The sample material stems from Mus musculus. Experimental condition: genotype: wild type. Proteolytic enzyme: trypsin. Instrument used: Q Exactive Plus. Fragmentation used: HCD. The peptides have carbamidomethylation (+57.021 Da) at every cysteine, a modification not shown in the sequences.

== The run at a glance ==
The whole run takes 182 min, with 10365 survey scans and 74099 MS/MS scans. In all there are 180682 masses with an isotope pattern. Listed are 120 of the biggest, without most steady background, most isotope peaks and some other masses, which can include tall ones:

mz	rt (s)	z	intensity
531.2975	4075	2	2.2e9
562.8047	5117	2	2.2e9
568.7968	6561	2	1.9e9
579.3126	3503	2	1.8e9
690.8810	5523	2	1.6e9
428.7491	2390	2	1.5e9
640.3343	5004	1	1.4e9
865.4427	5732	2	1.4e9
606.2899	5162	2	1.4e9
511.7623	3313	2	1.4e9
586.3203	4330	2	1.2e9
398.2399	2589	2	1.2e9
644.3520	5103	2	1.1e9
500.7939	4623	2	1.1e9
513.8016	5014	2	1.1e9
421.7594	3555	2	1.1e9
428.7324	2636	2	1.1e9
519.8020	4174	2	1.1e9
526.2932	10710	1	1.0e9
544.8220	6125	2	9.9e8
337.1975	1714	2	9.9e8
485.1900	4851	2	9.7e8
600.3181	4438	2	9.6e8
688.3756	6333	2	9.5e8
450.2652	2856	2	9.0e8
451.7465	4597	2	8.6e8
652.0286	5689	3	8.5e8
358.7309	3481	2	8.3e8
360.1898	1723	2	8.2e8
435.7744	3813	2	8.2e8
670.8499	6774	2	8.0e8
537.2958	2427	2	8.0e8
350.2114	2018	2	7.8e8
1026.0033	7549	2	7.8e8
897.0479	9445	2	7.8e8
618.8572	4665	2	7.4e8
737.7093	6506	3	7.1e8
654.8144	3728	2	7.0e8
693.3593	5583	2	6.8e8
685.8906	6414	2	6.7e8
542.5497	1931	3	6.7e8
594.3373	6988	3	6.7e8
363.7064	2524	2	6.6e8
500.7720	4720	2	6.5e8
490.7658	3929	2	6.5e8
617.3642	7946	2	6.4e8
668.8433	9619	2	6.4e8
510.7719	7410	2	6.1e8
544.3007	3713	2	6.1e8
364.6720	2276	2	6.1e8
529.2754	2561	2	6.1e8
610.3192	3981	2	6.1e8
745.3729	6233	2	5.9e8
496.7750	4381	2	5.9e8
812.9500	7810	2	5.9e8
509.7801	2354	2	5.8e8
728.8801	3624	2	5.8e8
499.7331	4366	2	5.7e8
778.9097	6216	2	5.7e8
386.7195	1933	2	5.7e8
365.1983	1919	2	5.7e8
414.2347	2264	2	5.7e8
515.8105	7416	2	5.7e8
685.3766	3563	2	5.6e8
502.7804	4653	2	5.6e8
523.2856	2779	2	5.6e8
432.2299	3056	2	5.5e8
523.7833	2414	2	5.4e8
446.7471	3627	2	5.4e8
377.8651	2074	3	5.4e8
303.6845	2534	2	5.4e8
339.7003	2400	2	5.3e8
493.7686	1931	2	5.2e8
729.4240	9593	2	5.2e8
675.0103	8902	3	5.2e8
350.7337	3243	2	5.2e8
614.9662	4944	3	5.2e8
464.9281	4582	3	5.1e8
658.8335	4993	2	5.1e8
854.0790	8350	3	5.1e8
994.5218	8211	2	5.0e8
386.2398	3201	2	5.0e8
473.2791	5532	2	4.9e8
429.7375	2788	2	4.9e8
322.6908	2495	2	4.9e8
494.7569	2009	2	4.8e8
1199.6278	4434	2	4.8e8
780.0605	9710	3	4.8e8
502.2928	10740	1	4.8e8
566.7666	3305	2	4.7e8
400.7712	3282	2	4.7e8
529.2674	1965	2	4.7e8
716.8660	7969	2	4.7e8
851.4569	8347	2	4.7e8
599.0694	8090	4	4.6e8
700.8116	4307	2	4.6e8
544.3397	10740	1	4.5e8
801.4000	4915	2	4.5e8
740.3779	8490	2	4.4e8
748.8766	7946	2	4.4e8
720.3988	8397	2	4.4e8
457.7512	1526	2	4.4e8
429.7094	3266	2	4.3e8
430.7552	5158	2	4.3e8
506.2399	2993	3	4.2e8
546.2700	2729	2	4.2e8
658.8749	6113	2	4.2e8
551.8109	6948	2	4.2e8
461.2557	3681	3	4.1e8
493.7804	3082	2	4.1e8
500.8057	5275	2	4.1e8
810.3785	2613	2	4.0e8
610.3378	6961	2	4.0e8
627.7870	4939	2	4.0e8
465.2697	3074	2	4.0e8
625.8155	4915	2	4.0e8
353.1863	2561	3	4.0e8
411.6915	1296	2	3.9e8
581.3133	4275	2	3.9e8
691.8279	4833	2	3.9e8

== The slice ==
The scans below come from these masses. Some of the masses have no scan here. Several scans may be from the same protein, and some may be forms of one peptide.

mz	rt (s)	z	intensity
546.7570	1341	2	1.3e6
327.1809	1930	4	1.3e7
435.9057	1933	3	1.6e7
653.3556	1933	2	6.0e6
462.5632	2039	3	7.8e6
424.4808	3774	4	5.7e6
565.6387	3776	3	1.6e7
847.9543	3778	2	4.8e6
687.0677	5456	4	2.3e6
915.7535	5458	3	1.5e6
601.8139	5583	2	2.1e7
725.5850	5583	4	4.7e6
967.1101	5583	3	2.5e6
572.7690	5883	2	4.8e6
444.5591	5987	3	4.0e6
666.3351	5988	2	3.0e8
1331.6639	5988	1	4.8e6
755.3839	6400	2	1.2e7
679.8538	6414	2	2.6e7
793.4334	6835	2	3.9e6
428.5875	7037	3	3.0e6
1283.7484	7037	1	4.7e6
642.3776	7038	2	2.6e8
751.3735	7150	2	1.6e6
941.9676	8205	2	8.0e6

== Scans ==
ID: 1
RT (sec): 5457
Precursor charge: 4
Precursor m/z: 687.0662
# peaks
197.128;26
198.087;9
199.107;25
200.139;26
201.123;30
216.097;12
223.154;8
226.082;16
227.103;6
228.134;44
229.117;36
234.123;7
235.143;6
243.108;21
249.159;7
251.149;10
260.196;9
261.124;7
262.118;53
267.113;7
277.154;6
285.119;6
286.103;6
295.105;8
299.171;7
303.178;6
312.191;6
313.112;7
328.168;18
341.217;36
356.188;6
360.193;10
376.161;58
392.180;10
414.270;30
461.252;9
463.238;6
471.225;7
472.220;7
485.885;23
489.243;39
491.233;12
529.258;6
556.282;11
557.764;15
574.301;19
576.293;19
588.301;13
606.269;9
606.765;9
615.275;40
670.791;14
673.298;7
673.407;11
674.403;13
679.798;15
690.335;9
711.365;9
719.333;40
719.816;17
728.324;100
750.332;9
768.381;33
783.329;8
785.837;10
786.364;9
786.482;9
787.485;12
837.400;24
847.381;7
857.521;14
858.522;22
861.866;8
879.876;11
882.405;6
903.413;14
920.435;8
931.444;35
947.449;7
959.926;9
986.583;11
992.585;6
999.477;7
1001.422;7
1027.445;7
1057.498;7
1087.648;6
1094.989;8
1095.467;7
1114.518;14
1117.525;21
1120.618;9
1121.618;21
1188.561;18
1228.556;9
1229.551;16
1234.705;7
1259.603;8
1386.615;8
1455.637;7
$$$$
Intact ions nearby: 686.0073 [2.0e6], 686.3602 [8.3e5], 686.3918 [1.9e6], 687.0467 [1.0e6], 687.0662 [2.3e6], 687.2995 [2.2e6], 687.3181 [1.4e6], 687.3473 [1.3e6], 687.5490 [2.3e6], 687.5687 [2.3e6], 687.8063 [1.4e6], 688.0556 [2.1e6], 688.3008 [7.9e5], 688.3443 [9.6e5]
Matches:
1) NGASAGVAAQHSQCFAAWYGHCPGLK (probable, 90%)
Protein: Pyruvate dehydrogenase E1 component subunit beta, mitochondrial (Pdhb, Q9D051)
Peak assignments: 226.082 (b(3)-NH3), 243.108 (b(3)), 260.196 (y(2)), 313.112 (b(4)-NH3), 356.188 (y(6)^2), 414.270 (y(4)), 574.301 (y(5)), 711.365 (y(6)), 768.381 (y(7)), 931.444 (y(8)), 959.926 (y(16)^2), 1094.989 (y(19)^2), 1117.525 (y(9)), 1188.561 (y(10)), 1259.603 (y(11))

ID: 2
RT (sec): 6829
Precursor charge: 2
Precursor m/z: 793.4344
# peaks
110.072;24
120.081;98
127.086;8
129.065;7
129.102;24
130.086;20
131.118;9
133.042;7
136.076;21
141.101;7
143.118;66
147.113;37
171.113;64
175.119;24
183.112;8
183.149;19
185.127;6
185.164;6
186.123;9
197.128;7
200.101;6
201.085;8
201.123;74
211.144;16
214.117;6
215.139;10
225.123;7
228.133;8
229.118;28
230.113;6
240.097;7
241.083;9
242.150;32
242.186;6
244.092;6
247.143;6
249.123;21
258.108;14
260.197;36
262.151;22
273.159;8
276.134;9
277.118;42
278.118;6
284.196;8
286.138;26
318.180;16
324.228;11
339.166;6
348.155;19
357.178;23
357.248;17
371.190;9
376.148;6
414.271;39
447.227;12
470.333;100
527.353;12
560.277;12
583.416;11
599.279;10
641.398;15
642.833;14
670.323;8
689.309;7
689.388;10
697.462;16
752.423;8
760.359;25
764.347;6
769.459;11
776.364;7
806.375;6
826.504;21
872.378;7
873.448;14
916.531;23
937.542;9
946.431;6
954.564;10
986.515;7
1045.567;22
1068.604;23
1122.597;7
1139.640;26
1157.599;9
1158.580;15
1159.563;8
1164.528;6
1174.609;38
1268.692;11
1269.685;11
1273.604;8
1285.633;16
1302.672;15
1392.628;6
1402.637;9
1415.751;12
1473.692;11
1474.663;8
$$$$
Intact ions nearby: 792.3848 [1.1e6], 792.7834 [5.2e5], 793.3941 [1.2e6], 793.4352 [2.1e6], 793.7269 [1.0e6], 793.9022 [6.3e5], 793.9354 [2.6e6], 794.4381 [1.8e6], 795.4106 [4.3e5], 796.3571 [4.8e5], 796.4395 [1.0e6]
Matches:
1) AVIQEEFQNLGPIK (confident, 99%)
Protein: Na(+)/dicarboxylate cotransporter 3 (Slc13a3, Q91Y63)
Peak assignments: 120.081 (imm(F)), 129.102 (y(1)-H2O), 130.086 (y(1)-NH3), 143.118 (a(2)), 147.113 (y(1)), 171.113 (b(2)), 242.186 (y(2)-H2O), 260.197 (y(2)), 284.196 (b(3)), 357.248 (y(3)), 371.190 (int(IQE)), 414.271 (y(4)), 527.353 (y(5)), 641.398 (y(6)), 642.833 (y(11)-H2O^2), 752.423 (y(7)-NH3), 769.459 (y(7)), 916.531 (y(8)), 1045.567 (y(9)), 1174.609 (y(10)), 1285.633 (y(11)-NH3), 1302.672 (y(11)), 1415.751 (y(12))

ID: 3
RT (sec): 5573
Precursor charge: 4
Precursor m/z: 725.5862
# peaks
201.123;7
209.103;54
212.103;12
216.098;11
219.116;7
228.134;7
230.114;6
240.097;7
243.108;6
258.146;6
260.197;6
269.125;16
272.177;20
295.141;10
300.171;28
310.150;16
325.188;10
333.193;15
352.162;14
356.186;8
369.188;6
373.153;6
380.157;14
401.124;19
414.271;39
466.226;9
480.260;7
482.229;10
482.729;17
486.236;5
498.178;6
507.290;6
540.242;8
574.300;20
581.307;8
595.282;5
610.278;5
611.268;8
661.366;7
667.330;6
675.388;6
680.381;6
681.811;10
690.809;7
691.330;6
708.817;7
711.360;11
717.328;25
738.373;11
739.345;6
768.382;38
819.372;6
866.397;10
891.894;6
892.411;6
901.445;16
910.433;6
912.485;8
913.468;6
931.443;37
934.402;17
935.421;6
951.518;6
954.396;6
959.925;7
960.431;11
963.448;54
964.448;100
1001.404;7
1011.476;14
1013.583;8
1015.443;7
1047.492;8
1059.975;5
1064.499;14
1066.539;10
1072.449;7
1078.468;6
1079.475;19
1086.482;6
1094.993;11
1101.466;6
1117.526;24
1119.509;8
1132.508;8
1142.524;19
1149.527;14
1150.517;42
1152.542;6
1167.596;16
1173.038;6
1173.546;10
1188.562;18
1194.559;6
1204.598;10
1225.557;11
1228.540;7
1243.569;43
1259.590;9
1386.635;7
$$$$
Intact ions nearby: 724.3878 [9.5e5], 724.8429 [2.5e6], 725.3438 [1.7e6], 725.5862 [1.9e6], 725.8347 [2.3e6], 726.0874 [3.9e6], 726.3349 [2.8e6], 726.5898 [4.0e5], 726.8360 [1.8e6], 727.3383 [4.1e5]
Against scan 1, this peptide measures about 154.08 Da heavier. Shared peaks include scan 1's y(6), y(6)^2, y(7), y(8), y(9), y(10), y(11) and y(16)^2.
Matches:
1) GPNGASAGVAAQHSQCFAAWYGHCPGLK (probable, 90%)
Protein: Pyruvate dehydrogenase E1 component subunit beta, mitochondrial (Pdhb, Q9D051)
Peak assignments: 212.103 (int(ASA-H2O)), 216.098 (int(GAS)), 228.134 (int(AGV)), 230.114 (int(ASA)), 243.108 (int(NGA)), 260.197 (y(2)), 269.125 (b(3)), 356.186 (y(6)^2), 380.157 (b(5)-NH3), 414.271 (y(4)), 466.226 (y(8)^2), 574.300 (y(5)), 711.360 (y(6)), 768.382 (y(7)), 891.894 (b(19)^2), 931.443 (y(8)), 959.925 (y(16)^2), 960.431 (y(16)^2 isotope), 964.448 (b(12)-NH3), 1015.443 (y(17)-NH3^2), 1086.482 (b(22)-NH3^2), 1094.993 (b(22)^2), 1117.526 (y(9)), 1173.038 (y(21)^2), 1173.546 (y(21)^2 isotope), 1188.562 (y(10)), 1243.569 (y(23)-NH3^2), 1259.590 (y(11))
Likely interfering peptide: AHTMTDDVTFWK/2 at m/z 726.33, with 209.103 (b(2)), 310.150 (b(3)), 333.193 (y(2)), 480.260 (y(3)), 581.307 (y(4)), 680.381 (y(5)), 910.433 (y(7)), 1011.476 (y(8)), 1142.524 (y(9))

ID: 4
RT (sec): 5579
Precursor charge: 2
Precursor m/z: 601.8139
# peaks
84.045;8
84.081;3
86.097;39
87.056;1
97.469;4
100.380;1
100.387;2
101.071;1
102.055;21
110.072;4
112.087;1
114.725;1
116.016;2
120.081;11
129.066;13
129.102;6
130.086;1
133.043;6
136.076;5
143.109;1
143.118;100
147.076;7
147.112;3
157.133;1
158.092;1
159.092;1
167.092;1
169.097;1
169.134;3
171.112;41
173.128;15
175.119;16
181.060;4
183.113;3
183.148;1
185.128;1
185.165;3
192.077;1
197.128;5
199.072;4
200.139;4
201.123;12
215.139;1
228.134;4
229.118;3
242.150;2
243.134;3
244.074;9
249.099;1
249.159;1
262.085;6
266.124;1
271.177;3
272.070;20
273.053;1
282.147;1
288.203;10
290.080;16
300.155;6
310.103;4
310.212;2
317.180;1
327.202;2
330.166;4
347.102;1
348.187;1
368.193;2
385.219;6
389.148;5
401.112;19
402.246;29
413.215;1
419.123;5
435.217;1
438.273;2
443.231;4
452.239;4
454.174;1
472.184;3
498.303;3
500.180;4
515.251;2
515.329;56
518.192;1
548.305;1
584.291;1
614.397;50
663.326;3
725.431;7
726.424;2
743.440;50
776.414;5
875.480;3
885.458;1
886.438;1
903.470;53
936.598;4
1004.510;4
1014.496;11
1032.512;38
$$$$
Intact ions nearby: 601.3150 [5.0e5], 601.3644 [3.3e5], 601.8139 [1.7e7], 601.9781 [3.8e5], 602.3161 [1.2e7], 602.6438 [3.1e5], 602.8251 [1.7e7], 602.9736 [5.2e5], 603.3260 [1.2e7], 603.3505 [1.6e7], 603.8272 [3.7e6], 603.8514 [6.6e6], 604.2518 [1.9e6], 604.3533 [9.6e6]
Matches:
1) GIECEVINLR (confident, 99%)
Protein: Pyruvate dehydrogenase E1 component subunit beta, mitochondrial (Pdhb, Q9D051)
Peak assignments: 84.045 (imm(E-H2O)), 86.097 (imm(L/I)), 87.056 (imm(N)), 102.055 (imm(E)), 112.087 (imm(R-NH3)), 133.043 (imm(C(cam))), 143.118 (a(2)), 158.092 (y(1)-NH3), 171.112 (b(2)), 175.119 (y(1)), 200.139 (int(IN-CO)), 201.123 (int(EV-CO)), 215.139 (int(IE-CO)), 228.134 (int(IN)), 229.118 (int(EV)), 243.134 (int(IE)), 262.085 (int(EC-CO)), 271.177 (y(2)-NH3), 272.070 (int(EC-H2O)), 282.147 (b(3)-H2O), 288.203 (y(2)), 290.080 (int(EC)), 300.155 (b(3)), 327.202 (int(VIN)), 385.219 (y(3)-NH3), 389.148 (int(CEV)), 401.112 (int(ECE-H2O)), 402.246 (y(3)), 419.123 (int(ECE)), 443.231 (y(7)-H2O^2), 452.239 (y(7)^2), 498.303 (y(4)-NH3), 515.329 (y(4)), 518.192 (int(ECEV)), 614.397 (y(5)), 725.431 (y(6)-H2O), 743.440 (y(6)), 885.458 (y(7)-H2O), 886.438 (y(7)-NH3), 903.470 (y(7)), 1014.496 (y(8)-H2O), 1032.512 (y(8))

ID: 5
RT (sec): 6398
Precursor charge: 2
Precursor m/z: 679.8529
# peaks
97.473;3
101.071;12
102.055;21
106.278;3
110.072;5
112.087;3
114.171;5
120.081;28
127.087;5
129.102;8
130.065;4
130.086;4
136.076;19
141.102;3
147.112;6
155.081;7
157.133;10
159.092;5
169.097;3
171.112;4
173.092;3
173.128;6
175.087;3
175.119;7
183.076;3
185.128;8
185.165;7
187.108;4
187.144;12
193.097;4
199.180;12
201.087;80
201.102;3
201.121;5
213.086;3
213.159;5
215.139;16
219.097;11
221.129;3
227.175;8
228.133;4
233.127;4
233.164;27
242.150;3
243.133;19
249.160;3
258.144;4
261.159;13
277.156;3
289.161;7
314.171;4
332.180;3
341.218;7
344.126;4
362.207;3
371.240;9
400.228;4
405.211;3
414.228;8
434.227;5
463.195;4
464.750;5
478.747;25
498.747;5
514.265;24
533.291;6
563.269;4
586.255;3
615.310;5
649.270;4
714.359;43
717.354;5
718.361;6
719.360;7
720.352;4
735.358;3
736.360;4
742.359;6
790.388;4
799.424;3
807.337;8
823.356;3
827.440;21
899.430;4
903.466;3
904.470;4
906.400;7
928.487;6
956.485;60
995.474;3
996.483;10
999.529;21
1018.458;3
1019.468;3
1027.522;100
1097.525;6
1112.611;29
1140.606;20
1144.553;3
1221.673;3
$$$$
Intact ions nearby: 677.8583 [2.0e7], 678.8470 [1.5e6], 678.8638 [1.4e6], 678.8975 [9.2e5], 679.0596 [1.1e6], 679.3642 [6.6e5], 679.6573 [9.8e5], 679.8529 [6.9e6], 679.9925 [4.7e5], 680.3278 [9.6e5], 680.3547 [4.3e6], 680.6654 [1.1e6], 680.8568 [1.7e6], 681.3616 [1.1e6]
Matches:
1) TIRPMDIEAIEA (confident, 99%)
Protein: Pyruvate dehydrogenase E1 component subunit beta, mitochondrial (Pdhb, Q9D051)
Peak assignments: 102.055 (imm(E)), 112.087 (imm(R-NH3)), 157.133 (int(AI-CO)), 185.128 (int(AI)), 187.144 (a(2)), 201.087 (y(2)-H2O), 215.139 (b(2)), 219.097 (y(2)), 243.133 (int(IE)), 314.171 (y(3)-H2O), 332.180 (y(3)), 344.126 (int(PMD)), 371.240 (b(3)), 414.228 (b(7)^2), 478.747 (b(8)^2), 514.265 (b(9)^2), 586.255 (int(PMDIE)), 714.359 (b(6)), 742.359 (y(7)-H2O), 827.440 (b(7)), 928.487 (a(8)), 956.485 (b(8)), 999.529 (a(9)), 1027.522 (b(9)), 1112.611 (a(10)), 1140.606 (b(10))

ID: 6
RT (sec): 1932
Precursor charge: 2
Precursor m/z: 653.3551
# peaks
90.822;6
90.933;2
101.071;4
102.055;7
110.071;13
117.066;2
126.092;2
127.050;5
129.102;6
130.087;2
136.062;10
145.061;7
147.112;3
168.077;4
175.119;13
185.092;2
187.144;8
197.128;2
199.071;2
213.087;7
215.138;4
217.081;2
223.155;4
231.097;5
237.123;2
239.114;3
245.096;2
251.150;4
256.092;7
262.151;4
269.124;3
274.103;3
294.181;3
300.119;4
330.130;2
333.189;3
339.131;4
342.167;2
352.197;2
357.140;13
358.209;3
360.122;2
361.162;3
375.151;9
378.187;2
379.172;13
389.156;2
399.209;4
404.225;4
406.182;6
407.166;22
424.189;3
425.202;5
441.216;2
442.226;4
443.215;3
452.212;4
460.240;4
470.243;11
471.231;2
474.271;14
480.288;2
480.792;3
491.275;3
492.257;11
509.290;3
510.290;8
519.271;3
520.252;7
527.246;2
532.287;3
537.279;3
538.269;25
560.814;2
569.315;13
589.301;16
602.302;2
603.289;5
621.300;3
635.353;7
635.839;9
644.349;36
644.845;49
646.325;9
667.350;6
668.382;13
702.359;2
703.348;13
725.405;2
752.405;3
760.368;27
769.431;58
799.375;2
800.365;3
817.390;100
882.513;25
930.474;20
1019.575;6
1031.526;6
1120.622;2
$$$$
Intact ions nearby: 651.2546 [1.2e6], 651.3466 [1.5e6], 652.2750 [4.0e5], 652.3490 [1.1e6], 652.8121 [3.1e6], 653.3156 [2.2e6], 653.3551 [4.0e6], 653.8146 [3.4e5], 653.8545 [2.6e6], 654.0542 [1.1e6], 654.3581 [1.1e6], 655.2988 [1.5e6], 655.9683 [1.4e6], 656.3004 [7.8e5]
Matches:
1) QGTHITVVAHSR (confident, 99%)
Protein: Pyruvate dehydrogenase E1 component subunit beta, mitochondrial (Pdhb, Q9D051)
Peak assignments: 101.071 (a(1)), 110.071 (imm(H)), 168.077 (b(2)-H2O), 175.119 (y(1)), 262.151 (y(2)), 269.124 (b(3)-H2O), 352.197 (int(THI)), 399.209 (y(3)), 406.182 (b(4)-H2O), 407.166 (b(4)-NH3), 424.189 (b(4)), 470.243 (y(4)), 510.290 (y(9)^2), 519.271 (b(5)-H2O), 520.252 (b(5)-NH3), 537.279 (b(5)), 560.814 (y(10)^2), 569.315 (y(5)), 621.300 (b(6)-NH3), 644.349 (prec-H2O^2), 644.845 (prec-NH3^2), 668.382 (y(6)), 752.405 (y(7)-NH3), 769.431 (y(7)), 882.513 (y(8)), 1019.575 (y(9)), 1120.622 (y(10))

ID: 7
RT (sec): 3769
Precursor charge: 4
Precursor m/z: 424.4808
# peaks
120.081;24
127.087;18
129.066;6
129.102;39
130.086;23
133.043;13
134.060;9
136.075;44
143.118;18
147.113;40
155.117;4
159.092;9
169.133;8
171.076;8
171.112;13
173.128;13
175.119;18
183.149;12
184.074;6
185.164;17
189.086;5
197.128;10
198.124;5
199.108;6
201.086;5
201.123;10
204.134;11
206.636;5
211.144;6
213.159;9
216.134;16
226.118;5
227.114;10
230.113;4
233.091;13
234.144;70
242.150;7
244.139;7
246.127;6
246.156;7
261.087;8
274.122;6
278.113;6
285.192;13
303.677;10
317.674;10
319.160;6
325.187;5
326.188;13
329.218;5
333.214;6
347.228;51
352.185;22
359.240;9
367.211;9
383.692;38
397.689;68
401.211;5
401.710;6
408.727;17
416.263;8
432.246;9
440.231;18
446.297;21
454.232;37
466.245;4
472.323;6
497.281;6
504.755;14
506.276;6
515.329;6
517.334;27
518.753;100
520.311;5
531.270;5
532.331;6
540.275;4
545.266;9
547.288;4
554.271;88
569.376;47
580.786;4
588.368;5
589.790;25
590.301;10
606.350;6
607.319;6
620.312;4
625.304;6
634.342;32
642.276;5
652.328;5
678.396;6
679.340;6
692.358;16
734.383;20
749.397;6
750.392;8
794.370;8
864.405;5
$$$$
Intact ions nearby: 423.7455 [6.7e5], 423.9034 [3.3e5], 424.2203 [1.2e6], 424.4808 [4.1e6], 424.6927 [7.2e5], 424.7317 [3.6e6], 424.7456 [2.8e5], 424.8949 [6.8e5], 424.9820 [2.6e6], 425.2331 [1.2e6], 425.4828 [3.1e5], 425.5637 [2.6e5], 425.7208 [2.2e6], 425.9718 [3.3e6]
Matches:
1) SRPVGHCLEAAAVLSK (confident, 99%)
Protein: Pyruvate dehydrogenase E1 component subunit beta, mitochondrial (Pdhb, Q9D051)
Peak assignments: 129.102 (y(1)-H2O), 130.086 (y(1)-NH3), 133.043 (imm(C(cam))), 143.118 (int(AV-CO)), 147.113 (y(1)), 169.133 (int(PV-CO)), 171.112 (int(AV)), 173.128 (int(LS-CO)), 185.164 (int(VL-CO)), 197.128 (int(PV)), 201.086 (int(EA)), 201.123 (int(LS)), 213.159 (int(VL)), 216.134 (y(2)-H2O), 227.114 (b(2)-NH3), 234.144 (y(2)), 242.150 (int(AAV)), 244.139 (b(2)), 246.127 (int(CL-CO)), 274.122 (int(CL)), 317.674 (b(6)^2), 329.218 (y(3)-H2O), 347.228 (y(3)), 397.689 (b(7)^2), 446.297 (y(4)), 454.232 (b(8)^2), 497.281 (b(5)), 517.334 (y(5)), 518.753 (b(9)^2), 545.266 (b(10)-H2O^2), 554.271 (b(10)^2), 580.786 (b(11)-H2O^2), 588.368 (y(6)), 589.790 (b(11)^2), 606.350 (a(6)), 625.304 (b(12)^2), 634.342 (b(6)), 794.370 (b(7))

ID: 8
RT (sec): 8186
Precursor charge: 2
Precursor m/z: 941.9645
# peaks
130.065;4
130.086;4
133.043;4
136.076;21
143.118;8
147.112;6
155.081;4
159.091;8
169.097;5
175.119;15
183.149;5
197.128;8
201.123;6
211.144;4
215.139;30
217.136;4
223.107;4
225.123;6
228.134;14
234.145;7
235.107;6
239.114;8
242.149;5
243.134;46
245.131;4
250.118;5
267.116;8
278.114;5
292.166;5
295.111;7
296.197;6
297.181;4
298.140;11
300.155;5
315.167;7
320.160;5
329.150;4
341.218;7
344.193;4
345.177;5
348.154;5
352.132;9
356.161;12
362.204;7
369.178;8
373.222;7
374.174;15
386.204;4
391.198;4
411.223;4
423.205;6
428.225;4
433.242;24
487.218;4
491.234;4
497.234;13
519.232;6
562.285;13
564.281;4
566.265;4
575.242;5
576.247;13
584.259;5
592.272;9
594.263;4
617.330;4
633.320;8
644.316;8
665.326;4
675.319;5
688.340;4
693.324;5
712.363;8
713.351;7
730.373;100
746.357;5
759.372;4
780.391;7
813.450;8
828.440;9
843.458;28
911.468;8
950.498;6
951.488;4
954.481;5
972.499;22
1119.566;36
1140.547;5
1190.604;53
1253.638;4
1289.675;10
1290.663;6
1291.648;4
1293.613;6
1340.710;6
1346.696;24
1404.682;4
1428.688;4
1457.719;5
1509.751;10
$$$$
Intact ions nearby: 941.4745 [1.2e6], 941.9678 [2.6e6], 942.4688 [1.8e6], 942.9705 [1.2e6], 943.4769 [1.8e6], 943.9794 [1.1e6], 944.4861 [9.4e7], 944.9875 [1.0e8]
Matches:
1) ELMYGVAFELPAEAQSK (confident, 99%)
Protein: Pyruvate dehydrogenase E1 component subunit beta, mitochondrial (Pdhb, Q9D051)
Peak assignments: 130.086 (y(1)-NH3), 136.076 (imm(Y)), 147.112 (y(1)), 169.097 (int(PA)), 183.149 (int(LP-CO)), 211.144 (int(LP)), 215.139 (a(2)), 217.136 (int(LM-CO)), 225.123 (b(2)-H2O), 228.134 (int(GVA)), 234.145 (y(2)), 243.134 (b(2)), 245.131 (int(LM)), 267.116 (int(MY-CO)), 295.111 (int(MY)), 298.140 (int(PAE)), 320.160 (int(YGV)), 344.193 (y(3)-H2O), 345.177 (y(3)-NH3), 348.154 (int(AFE)), 352.132 (int(MYG)), 356.161 (b(3)-H2O), 362.204 (y(3)), 369.178 (int(PAEA)), 374.174 (b(3)), 391.198 (int(YGVA)), 411.223 (int(ELPA)), 433.242 (y(4)), 497.234 (int(PAEAQ)), 519.232 (b(4)-H2O), 562.285 (y(5)), 566.265 (a(5)), 576.247 (b(5)-H2O), 594.263 (b(5)), 633.320 (y(6)), 675.319 (b(6)-H2O), 693.324 (b(6)), 712.363 (y(7)-H2O), 713.351 (y(7)-NH3), 730.373 (y(7)), 746.357 (b(7)-H2O), 843.458 (y(8)), 954.481 (y(9)-H2O), 972.499 (y(9)), 1119.566 (y(10)), 1190.604 (y(11)), 1289.675 (y(12)), 1346.696 (y(13)), 1509.751 (y(14))

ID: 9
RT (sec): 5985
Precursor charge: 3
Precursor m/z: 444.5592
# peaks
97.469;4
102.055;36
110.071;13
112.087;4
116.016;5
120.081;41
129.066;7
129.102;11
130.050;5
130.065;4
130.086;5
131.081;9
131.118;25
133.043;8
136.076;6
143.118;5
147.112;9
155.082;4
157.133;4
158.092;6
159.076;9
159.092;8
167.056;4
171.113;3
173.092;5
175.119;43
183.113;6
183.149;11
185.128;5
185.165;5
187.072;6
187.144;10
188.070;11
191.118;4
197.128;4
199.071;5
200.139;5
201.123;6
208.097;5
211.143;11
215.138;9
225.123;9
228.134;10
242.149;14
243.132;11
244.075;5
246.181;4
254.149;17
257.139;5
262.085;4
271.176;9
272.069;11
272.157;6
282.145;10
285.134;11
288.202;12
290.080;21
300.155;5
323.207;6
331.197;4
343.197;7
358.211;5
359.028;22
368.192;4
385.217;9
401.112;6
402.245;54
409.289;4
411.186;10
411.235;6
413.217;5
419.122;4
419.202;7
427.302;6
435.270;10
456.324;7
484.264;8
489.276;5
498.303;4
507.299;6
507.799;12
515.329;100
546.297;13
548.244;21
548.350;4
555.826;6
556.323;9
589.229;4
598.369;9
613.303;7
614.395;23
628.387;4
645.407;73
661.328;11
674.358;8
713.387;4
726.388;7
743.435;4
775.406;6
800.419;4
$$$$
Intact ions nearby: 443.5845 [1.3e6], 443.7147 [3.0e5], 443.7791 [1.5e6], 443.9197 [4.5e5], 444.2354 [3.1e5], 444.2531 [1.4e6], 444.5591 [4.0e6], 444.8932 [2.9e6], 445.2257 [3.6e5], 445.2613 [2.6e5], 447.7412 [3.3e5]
Against scan 4, this peptide measures about 129.04 Da heavier. The peaks in common include that scan's y(1), y(2), y(3), y(4), y(5) and y(6). Shifted by that mass: scan 4's b(2) to 300.155 (b(3) here).
Matches:
1) EGIECEVINLR (confident, 99%)
Protein: Pyruvate dehydrogenase E1 component subunit beta, mitochondrial (Pdhb, Q9D051)
Peak assignments: 102.055 (a(1)), 112.087 (imm(R-NH3)), 133.043 (imm(C(cam))), 158.092 (y(1)-NH3), 159.076 (a(2)), 175.119 (y(1)), 187.072 (b(2)), 271.176 (y(2)-NH3), 272.157 (a(3)), 282.145 (b(3)-H2O), 288.202 (y(2)), 300.155 (b(3)), 385.217 (y(3)-NH3), 401.112 (int(ECE-H2O)), 402.245 (y(3)), 411.186 (b(4)-H2O), 419.122 (int(ECE)), 498.303 (y(4)-NH3), 515.329 (y(4)), 589.229 (b(5)), 614.395 (y(5)), 743.435 (y(6))
Likely interfering peptide: SALALVTGAGSGIGR/3 at m/z 443.92, with 343.197 (b(4)), 489.276 (y(5)), 546.297 (y(6)), 674.358 (y(8)), 775.406 (y(9))

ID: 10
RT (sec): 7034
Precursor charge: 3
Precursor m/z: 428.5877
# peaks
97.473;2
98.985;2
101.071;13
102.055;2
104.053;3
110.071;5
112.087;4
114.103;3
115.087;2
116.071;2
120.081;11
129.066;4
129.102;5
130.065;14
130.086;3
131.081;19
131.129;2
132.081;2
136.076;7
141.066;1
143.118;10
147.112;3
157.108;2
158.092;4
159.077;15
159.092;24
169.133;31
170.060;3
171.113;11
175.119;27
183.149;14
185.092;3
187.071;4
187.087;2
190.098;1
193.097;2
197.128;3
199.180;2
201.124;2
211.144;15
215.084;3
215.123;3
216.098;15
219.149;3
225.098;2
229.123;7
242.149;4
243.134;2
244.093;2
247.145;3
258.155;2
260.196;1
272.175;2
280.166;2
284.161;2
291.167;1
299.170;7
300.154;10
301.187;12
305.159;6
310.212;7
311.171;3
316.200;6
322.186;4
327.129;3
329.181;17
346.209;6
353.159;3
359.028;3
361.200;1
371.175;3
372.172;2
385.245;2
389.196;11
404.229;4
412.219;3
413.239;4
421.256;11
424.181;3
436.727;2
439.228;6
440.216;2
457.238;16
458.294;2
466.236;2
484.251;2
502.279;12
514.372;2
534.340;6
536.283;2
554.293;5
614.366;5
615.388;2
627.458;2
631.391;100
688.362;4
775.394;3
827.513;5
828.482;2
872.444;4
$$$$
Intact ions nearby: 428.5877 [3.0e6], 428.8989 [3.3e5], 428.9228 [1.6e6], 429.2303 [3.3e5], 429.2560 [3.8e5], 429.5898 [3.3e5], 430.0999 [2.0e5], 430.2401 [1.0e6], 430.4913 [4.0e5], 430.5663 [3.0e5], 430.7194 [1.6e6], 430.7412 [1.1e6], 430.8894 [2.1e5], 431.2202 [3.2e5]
Matches:
1) SAGLQPVPIVFR (confident, 99%)
Protein: Pyruvate dehydrogenase E1 component subunit beta, mitochondrial (Pdhb, Q9D051)
Peak assignments: 101.071 (imm(Q)), 112.087 (imm(R-NH3)), 120.081 (imm(F)), 129.066 (int(AG)), 131.081 (a(2)), 141.066 (b(2)-H2O), 143.118 (int(GL-CO)), 157.108 (y(1)-H2O), 158.092 (y(1)-NH3), 159.077 (b(2)), 169.133 (int(PV-CO)), 171.113 (int(GL)), 175.119 (y(1)), 183.149 (int(PI-CO)), 197.128 (int(PV)), 211.144 (int(PI)), 216.098 (b(3)), 219.149 (int(VF-CO)), 242.149 (int(LQ)), 247.145 (int(VF)), 299.170 (int(GLQ)), 301.187 (a(4)), 305.159 (y(2)-NH3), 310.212 (int(VPI)), 311.171 (b(4)-H2O), 316.200 (y(5)^2), 322.186 (y(2)), 329.181 (b(4)), 404.229 (y(3)-NH3), 421.256 (y(3)), 439.228 (b(5)-H2O), 440.216 (b(5)-NH3), 457.238 (b(5)), 534.340 (y(4)), 536.283 (b(6)-H2O), 554.293 (b(6)), 614.366 (y(5)-NH3), 631.391 (y(5)), 827.513 (y(7))

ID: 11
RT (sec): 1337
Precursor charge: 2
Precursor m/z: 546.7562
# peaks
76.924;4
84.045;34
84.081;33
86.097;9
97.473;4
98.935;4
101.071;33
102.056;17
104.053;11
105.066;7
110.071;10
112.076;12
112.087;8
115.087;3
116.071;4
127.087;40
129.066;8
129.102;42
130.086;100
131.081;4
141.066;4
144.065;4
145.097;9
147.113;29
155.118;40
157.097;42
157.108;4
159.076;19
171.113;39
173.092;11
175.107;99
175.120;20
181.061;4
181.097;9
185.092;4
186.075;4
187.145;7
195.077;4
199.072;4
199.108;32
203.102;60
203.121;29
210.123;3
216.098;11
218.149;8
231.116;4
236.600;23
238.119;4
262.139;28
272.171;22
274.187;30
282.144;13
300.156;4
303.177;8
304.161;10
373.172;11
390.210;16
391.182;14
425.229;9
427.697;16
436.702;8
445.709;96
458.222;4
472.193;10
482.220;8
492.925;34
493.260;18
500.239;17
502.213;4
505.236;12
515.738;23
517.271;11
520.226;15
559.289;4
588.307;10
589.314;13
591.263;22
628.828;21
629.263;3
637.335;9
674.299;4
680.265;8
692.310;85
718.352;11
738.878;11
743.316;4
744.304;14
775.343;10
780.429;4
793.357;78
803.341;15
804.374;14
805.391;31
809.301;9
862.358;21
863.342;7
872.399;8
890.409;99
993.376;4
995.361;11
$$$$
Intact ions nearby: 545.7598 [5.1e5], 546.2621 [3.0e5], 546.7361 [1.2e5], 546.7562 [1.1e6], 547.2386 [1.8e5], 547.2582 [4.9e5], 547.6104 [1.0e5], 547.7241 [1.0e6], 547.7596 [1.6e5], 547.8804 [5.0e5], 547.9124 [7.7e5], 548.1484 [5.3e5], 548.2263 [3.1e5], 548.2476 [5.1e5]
Matches:
1) TTPTTAEEDK (confident, 99%)
Protein: m7GpppN-mRNA hydrolase NUDT17 (Nudt17, Q9CWD3)
Peak assignments: 84.045 (imm(E-H2O)), 84.081 (imm(K-NH3)), 102.056 (imm(E)), 129.102 (y(1)-H2O), 130.086 (y(1)-NH3), 145.097 (int(TA-CO)), 147.113 (y(1)), 171.113 (int(TP-CO)), 173.092 (int(TA)), 175.107 (a(2)), 181.097 (int(TP-H2O)), 185.092 (b(2)-H2O), 199.108 (int(TP)), 203.102 (b(2)), 262.139 (y(2)), 282.144 (b(3)-H2O), 300.156 (b(3)), 373.172 (y(3)-H2O), 391.182 (y(3)), 436.702 (y(8)-H2O^2), 445.709 (y(8)^2), 502.213 (y(4)-H2O), 520.226 (y(4)), 591.263 (y(5)), 674.299 (y(6)-H2O), 692.310 (y(6)), 775.343 (y(7)-H2O), 793.357 (y(7)), 872.399 (y(8)-H2O), 890.409 (y(8))

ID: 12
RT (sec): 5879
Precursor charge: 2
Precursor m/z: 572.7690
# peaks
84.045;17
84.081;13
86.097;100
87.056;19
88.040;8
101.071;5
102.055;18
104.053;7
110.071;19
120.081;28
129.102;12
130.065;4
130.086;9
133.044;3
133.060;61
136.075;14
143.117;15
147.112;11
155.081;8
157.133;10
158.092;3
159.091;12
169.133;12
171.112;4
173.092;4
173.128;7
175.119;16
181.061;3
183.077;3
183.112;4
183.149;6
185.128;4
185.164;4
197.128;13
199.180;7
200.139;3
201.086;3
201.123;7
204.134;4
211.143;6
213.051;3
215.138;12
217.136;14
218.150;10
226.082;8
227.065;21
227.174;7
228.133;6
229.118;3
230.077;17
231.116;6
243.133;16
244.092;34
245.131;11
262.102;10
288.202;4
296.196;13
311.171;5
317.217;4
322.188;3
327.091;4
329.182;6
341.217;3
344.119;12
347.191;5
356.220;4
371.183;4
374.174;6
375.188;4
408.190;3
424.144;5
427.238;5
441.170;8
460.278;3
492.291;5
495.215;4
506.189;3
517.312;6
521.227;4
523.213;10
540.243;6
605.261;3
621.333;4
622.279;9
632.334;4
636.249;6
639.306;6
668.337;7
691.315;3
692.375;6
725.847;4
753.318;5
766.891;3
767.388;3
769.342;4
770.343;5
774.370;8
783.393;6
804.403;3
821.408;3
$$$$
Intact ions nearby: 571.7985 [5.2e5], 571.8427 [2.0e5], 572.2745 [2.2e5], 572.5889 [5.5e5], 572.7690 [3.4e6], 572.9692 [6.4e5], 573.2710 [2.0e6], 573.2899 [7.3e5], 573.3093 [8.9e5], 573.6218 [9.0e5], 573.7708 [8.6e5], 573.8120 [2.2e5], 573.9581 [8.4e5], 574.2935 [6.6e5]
Matches:
1) DNNPVVMLEN (confident, 98%)
Protein: Pyruvate dehydrogenase E1 component subunit beta, mitochondrial (Pdhb, Q9D051)
Peak assignments: 84.045 (imm(E-H2O)), 86.097 (imm(L/I)), 87.056 (imm(N)), 88.040 (a(1)), 102.055 (imm(E)), 104.053 (imm(M)), 133.060 (y(1)), 213.051 (b(2)-NH3), 230.077 (b(2)), 244.092 (y(2)-H2O), 262.102 (y(2)), 296.196 (int(PVV)), 311.171 (int(NPV)), 327.091 (b(3)-NH3), 344.119 (b(3)), 374.174 (int(MLE)), 375.188 (y(3)), 424.144 (b(4)-NH3), 427.238 (int(PVVM)), 441.170 (b(4)), 523.213 (b(5)-NH3), 540.243 (b(5)), 622.279 (b(6)-NH3), 639.306 (b(6)), 753.318 (b(7)-NH3), 770.343 (b(7)), 783.393 (y(7)-H2O)

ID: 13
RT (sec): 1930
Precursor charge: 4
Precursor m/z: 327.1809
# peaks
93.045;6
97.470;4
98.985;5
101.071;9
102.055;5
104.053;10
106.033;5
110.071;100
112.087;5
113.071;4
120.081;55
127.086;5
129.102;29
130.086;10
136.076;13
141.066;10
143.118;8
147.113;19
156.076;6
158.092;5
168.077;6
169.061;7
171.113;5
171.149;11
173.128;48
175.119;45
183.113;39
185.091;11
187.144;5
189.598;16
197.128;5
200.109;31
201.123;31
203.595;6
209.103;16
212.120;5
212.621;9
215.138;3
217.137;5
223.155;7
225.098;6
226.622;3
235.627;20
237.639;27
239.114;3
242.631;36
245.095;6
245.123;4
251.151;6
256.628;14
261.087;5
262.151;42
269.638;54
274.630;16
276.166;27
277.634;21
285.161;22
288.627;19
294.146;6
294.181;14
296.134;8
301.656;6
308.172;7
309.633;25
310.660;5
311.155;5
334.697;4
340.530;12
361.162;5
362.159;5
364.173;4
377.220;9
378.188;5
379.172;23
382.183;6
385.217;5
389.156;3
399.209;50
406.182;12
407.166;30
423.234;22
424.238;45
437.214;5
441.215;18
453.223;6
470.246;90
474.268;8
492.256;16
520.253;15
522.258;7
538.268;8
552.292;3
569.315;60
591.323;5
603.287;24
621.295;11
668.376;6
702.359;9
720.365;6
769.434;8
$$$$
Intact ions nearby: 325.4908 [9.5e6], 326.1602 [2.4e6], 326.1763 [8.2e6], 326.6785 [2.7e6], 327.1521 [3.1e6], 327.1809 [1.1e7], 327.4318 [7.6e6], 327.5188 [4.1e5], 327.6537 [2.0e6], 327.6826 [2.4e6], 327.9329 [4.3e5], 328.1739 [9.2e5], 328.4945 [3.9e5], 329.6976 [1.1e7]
The same neutral mass as scan 6, in a different charge state and at about the same time. Shared peaks include scan 6's y(1), y(2), y(3), y(4), y(5) and y(7).
Matches:
1) QGTHITVVAHSR (confident, 99%)
Protein: Pyruvate dehydrogenase E1 component subunit beta, mitochondrial (Pdhb, Q9D051)
Peak assignments: 101.071 (a(1)), 110.071 (imm(H)), 112.087 (imm(R-NH3)), 143.118 (int(VA-CO)), 158.092 (a(2)), 168.077 (b(2)-H2O), 169.061 (b(2)-NH3), 171.113 (int(VA)), 173.128 (int(TV-CO)), 175.119 (y(1)), 183.113 (int(TV-H2O)), 187.144 (int(IT-CO)), 197.128 (int(IT-H2O)), 200.109 (y(3)^2), 201.123 (int(TV)), 203.595 (b(4)-H2O^2), 209.103 (int(AH)), 215.138 (int(IT)), 223.155 (int(HI-CO)), 225.098 (int(HS)), 226.622 (y(4)-H2O^2), 235.627 (y(4)^2), 239.114 (int(TH)), 245.123 (y(2)-NH3), 251.151 (int(HI)), 262.151 (y(2)), 285.161 (y(5)^2), 296.134 (int(GTH)), 308.172 (int(VAH)), 310.660 (b(6)-H2O^2), 311.155 (b(6)-NH3^2), 334.697 (y(6)^2), 340.530 (y(9)^3), 382.183 (y(3)-NH3), 385.217 (y(7)^2), 399.209 (y(3)), 406.182 (b(4)-H2O), 407.166 (b(4)-NH3), 453.223 (y(4)-NH3), 470.246 (y(4)), 520.253 (b(5)-NH3), 552.292 (y(5)-NH3), 569.315 (y(5)), 621.295 (b(6)-NH3), 720.365 (b(7)-NH3), 769.434 (y(7))

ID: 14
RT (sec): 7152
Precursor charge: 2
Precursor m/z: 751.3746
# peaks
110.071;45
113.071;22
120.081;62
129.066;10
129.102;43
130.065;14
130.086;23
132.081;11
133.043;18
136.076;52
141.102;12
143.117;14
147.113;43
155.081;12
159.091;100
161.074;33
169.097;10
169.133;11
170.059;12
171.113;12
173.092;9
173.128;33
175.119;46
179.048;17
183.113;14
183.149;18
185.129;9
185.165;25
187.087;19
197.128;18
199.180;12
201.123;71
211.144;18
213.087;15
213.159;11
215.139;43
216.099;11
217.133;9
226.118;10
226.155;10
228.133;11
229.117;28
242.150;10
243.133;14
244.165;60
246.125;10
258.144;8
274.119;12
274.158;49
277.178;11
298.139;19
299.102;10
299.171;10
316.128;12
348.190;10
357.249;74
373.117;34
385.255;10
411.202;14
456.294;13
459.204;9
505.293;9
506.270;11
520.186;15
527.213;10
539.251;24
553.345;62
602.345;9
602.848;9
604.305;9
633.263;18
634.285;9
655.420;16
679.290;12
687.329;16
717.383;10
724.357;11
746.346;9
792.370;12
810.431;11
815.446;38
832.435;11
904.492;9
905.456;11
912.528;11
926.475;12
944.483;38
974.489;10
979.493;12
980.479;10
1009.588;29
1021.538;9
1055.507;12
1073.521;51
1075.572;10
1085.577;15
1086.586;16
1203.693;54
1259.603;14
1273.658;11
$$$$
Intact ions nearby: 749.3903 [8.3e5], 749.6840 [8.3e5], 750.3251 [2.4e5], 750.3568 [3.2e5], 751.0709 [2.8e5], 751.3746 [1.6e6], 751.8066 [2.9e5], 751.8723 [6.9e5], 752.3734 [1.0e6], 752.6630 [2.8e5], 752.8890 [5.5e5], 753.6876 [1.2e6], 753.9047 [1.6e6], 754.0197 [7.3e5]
Matches:
1) ELWEECGLQLPK (confident, 98%)
Protein: m7GpppN-mRNA hydrolase NUDT17 (Nudt17, Q9CWD3)
Peak assignments: 129.102 (y(1)-H2O), 130.086 (y(1)-NH3), 133.043 (imm(C(cam))), 147.113 (y(1)), 159.091 (imm(W)), 215.139 (a(2)), 226.155 (y(2)-H2O), 243.133 (b(2)), 244.165 (y(2)), 299.171 (int(GLQ)), 357.249 (y(3)), 411.202 (b(3)-H2O), 459.204 (int(CGLQ)), 655.420 (y(6)), 815.446 (y(7)), 926.475 (y(8)-H2O), 944.483 (y(8)), 1055.507 (y(9)-H2O), 1073.521 (y(9)), 1259.603 (y(10))

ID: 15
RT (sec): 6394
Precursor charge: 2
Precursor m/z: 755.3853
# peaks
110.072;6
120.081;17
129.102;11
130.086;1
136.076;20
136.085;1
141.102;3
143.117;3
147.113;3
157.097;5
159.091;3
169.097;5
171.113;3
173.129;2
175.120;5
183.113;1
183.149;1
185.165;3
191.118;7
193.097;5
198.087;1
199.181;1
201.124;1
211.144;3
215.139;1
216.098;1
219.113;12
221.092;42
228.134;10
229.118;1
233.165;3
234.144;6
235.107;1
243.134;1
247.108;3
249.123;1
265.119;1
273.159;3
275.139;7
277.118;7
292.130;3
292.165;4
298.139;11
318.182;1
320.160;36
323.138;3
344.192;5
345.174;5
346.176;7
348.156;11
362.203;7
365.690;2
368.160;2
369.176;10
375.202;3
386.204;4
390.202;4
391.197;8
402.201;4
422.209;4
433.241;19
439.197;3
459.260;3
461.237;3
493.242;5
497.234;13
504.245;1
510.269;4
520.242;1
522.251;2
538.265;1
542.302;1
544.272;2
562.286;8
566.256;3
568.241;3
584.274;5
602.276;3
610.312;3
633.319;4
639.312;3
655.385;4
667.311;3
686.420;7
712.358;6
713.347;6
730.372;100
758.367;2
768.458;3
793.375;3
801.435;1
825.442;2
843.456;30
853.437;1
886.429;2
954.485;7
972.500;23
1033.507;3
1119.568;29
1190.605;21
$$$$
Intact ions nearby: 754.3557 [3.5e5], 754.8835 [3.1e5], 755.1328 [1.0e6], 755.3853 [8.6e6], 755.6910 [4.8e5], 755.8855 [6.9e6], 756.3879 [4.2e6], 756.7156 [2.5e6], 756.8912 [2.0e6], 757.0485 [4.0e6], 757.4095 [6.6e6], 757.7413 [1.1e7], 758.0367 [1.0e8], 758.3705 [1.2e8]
Compared with scan 8, this peptide measures about 373.16 Da lighter. Shared peaks include that scan's y(4), y(5), y(6), y(7), y(8), y(9), y(10) and y(11). Shifted by that mass: scan 8's b(6) to 320.160 (b(3) here).
Matches:
1) YGVAFELPAEAQSK (confident, 99%)
Protein: Pyruvate dehydrogenase E1 component subunit beta, mitochondrial (Pdhb, Q9D051)
Peak assignments: 120.081 (imm(F)), 129.102 (y(1)-H2O), 130.086 (y(1)-NH3), 136.076 (imm(Y)), 141.102 (int(PA-CO)), 143.117 (int(VA-CO)), 147.113 (y(1)), 157.097 (int(GV)), 169.097 (int(PA)), 171.113 (int(VA)), 183.149 (int(LP-CO)), 191.118 (int(AF-CO)), 193.097 (a(2)), 198.087 (int(QS-H2O)), 211.144 (int(LP)), 215.139 (int(EL-CO)), 216.098 (int(QS)), 219.113 (int(AF)), 221.092 (b(2)), 228.134 (int(GVA)), 234.144 (y(2)), 243.134 (int(EL)), 249.123 (int(FE-CO)), 277.118 (int(FE)), 292.165 (a(3)), 298.139 (int(PAE)), 318.182 (int(VAF)), 320.160 (b(3)), 344.192 (y(3)-H2O), 345.174 (y(3)-NH3), 348.156 (int(AFE)), 362.203 (y(3)), 365.690 (y(7)^2), 369.176 (int(PAEA)), 375.202 (int(GVAF)), 390.202 (int(FEL)), 391.197 (b(4)), 433.241 (y(4)), 461.237 (int(AFEL)), 497.234 (int(PAEAQ)), 510.269 (a(5)), 538.265 (b(5)), 544.272 (y(5)-H2O), 562.286 (y(5)), 633.319 (y(6)), 639.312 (a(6)), 667.311 (b(6)), 712.358 (y(7)-H2O), 713.347 (y(7)-NH3), 730.372 (y(7)), 825.442 (y(8)-H2O), 843.456 (y(8)), 954.485 (y(9)-H2O), 972.500 (y(9)), 1119.568 (y(10)), 1190.605 (y(11))

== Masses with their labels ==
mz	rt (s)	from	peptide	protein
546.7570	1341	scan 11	TTPTTAEEDK	Nudt17
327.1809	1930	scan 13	QGTHITVVAHSR	Pdhb
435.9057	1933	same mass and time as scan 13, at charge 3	QGTHITVVAHSR	Pdhb
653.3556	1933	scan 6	QGTHITVVAHSR	Pdhb
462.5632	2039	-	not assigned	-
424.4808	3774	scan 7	SRPVGHCLEAAAVLSK	Pdhb
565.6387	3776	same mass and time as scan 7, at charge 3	SRPVGHCLEAAAVLSK	Pdhb
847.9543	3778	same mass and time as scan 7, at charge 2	SRPVGHCLEAAAVLSK	Pdhb
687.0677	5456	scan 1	NGASAGVAAQHSQCFAAWYGHCPGLK	Pdhb
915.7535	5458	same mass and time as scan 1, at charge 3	NGASAGVAAQHSQCFAAWYGHCPGLK	Pdhb
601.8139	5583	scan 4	GIECEVINLR	Pdhb
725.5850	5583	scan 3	GPNGASAGVAAQHSQCFAAWYGHCPGLK	Pdhb
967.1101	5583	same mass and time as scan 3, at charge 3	GPNGASAGVAAQHSQCFAAWYGHCPGLK	Pdhb
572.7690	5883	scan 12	DNNPVVMLEN	Pdhb
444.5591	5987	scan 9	EGIECEVINLR	Pdhb
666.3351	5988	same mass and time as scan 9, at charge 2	EGIECEVINLR	Pdhb
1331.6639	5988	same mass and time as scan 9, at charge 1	EGIECEVINLR	Pdhb
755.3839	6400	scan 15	YGVAFELPAEAQSK	Pdhb
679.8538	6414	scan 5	TIRPMDIEAIEA	Pdhb
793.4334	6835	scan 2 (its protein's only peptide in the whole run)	AVIQEEFQNLGPIK	Slc13a3 (rests on one peptide)
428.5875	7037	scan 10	SAGLQPVPIVFR	Pdhb
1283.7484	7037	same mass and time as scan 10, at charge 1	SAGLQPVPIVFR	Pdhb
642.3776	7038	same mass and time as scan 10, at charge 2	SAGLQPVPIVFR	Pdhb
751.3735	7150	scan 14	ELWEECGLQLPK	Nudt17
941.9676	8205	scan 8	ELMYGVAFELPAEAQSK	Pdhb

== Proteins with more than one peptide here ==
- Scans 1, 3, 4, 5, 6, 7, 8, 9, 10, 12, 13 and 15: 11 peptides of Pyruvate dehydrogenase E1 component subunit beta, mitochondrial (Pdhb, Q9D051). These scans cover residues 134-173, 193-219 and 233-281 of its 359 residues.
- Scans 11 and 14: 2 peptides of m7GpppN-mRNA hydrolase NUDT17 (Nudt17, Q9CWD3). These scans cover residues 142-153 and 267-276 of its 296 residues.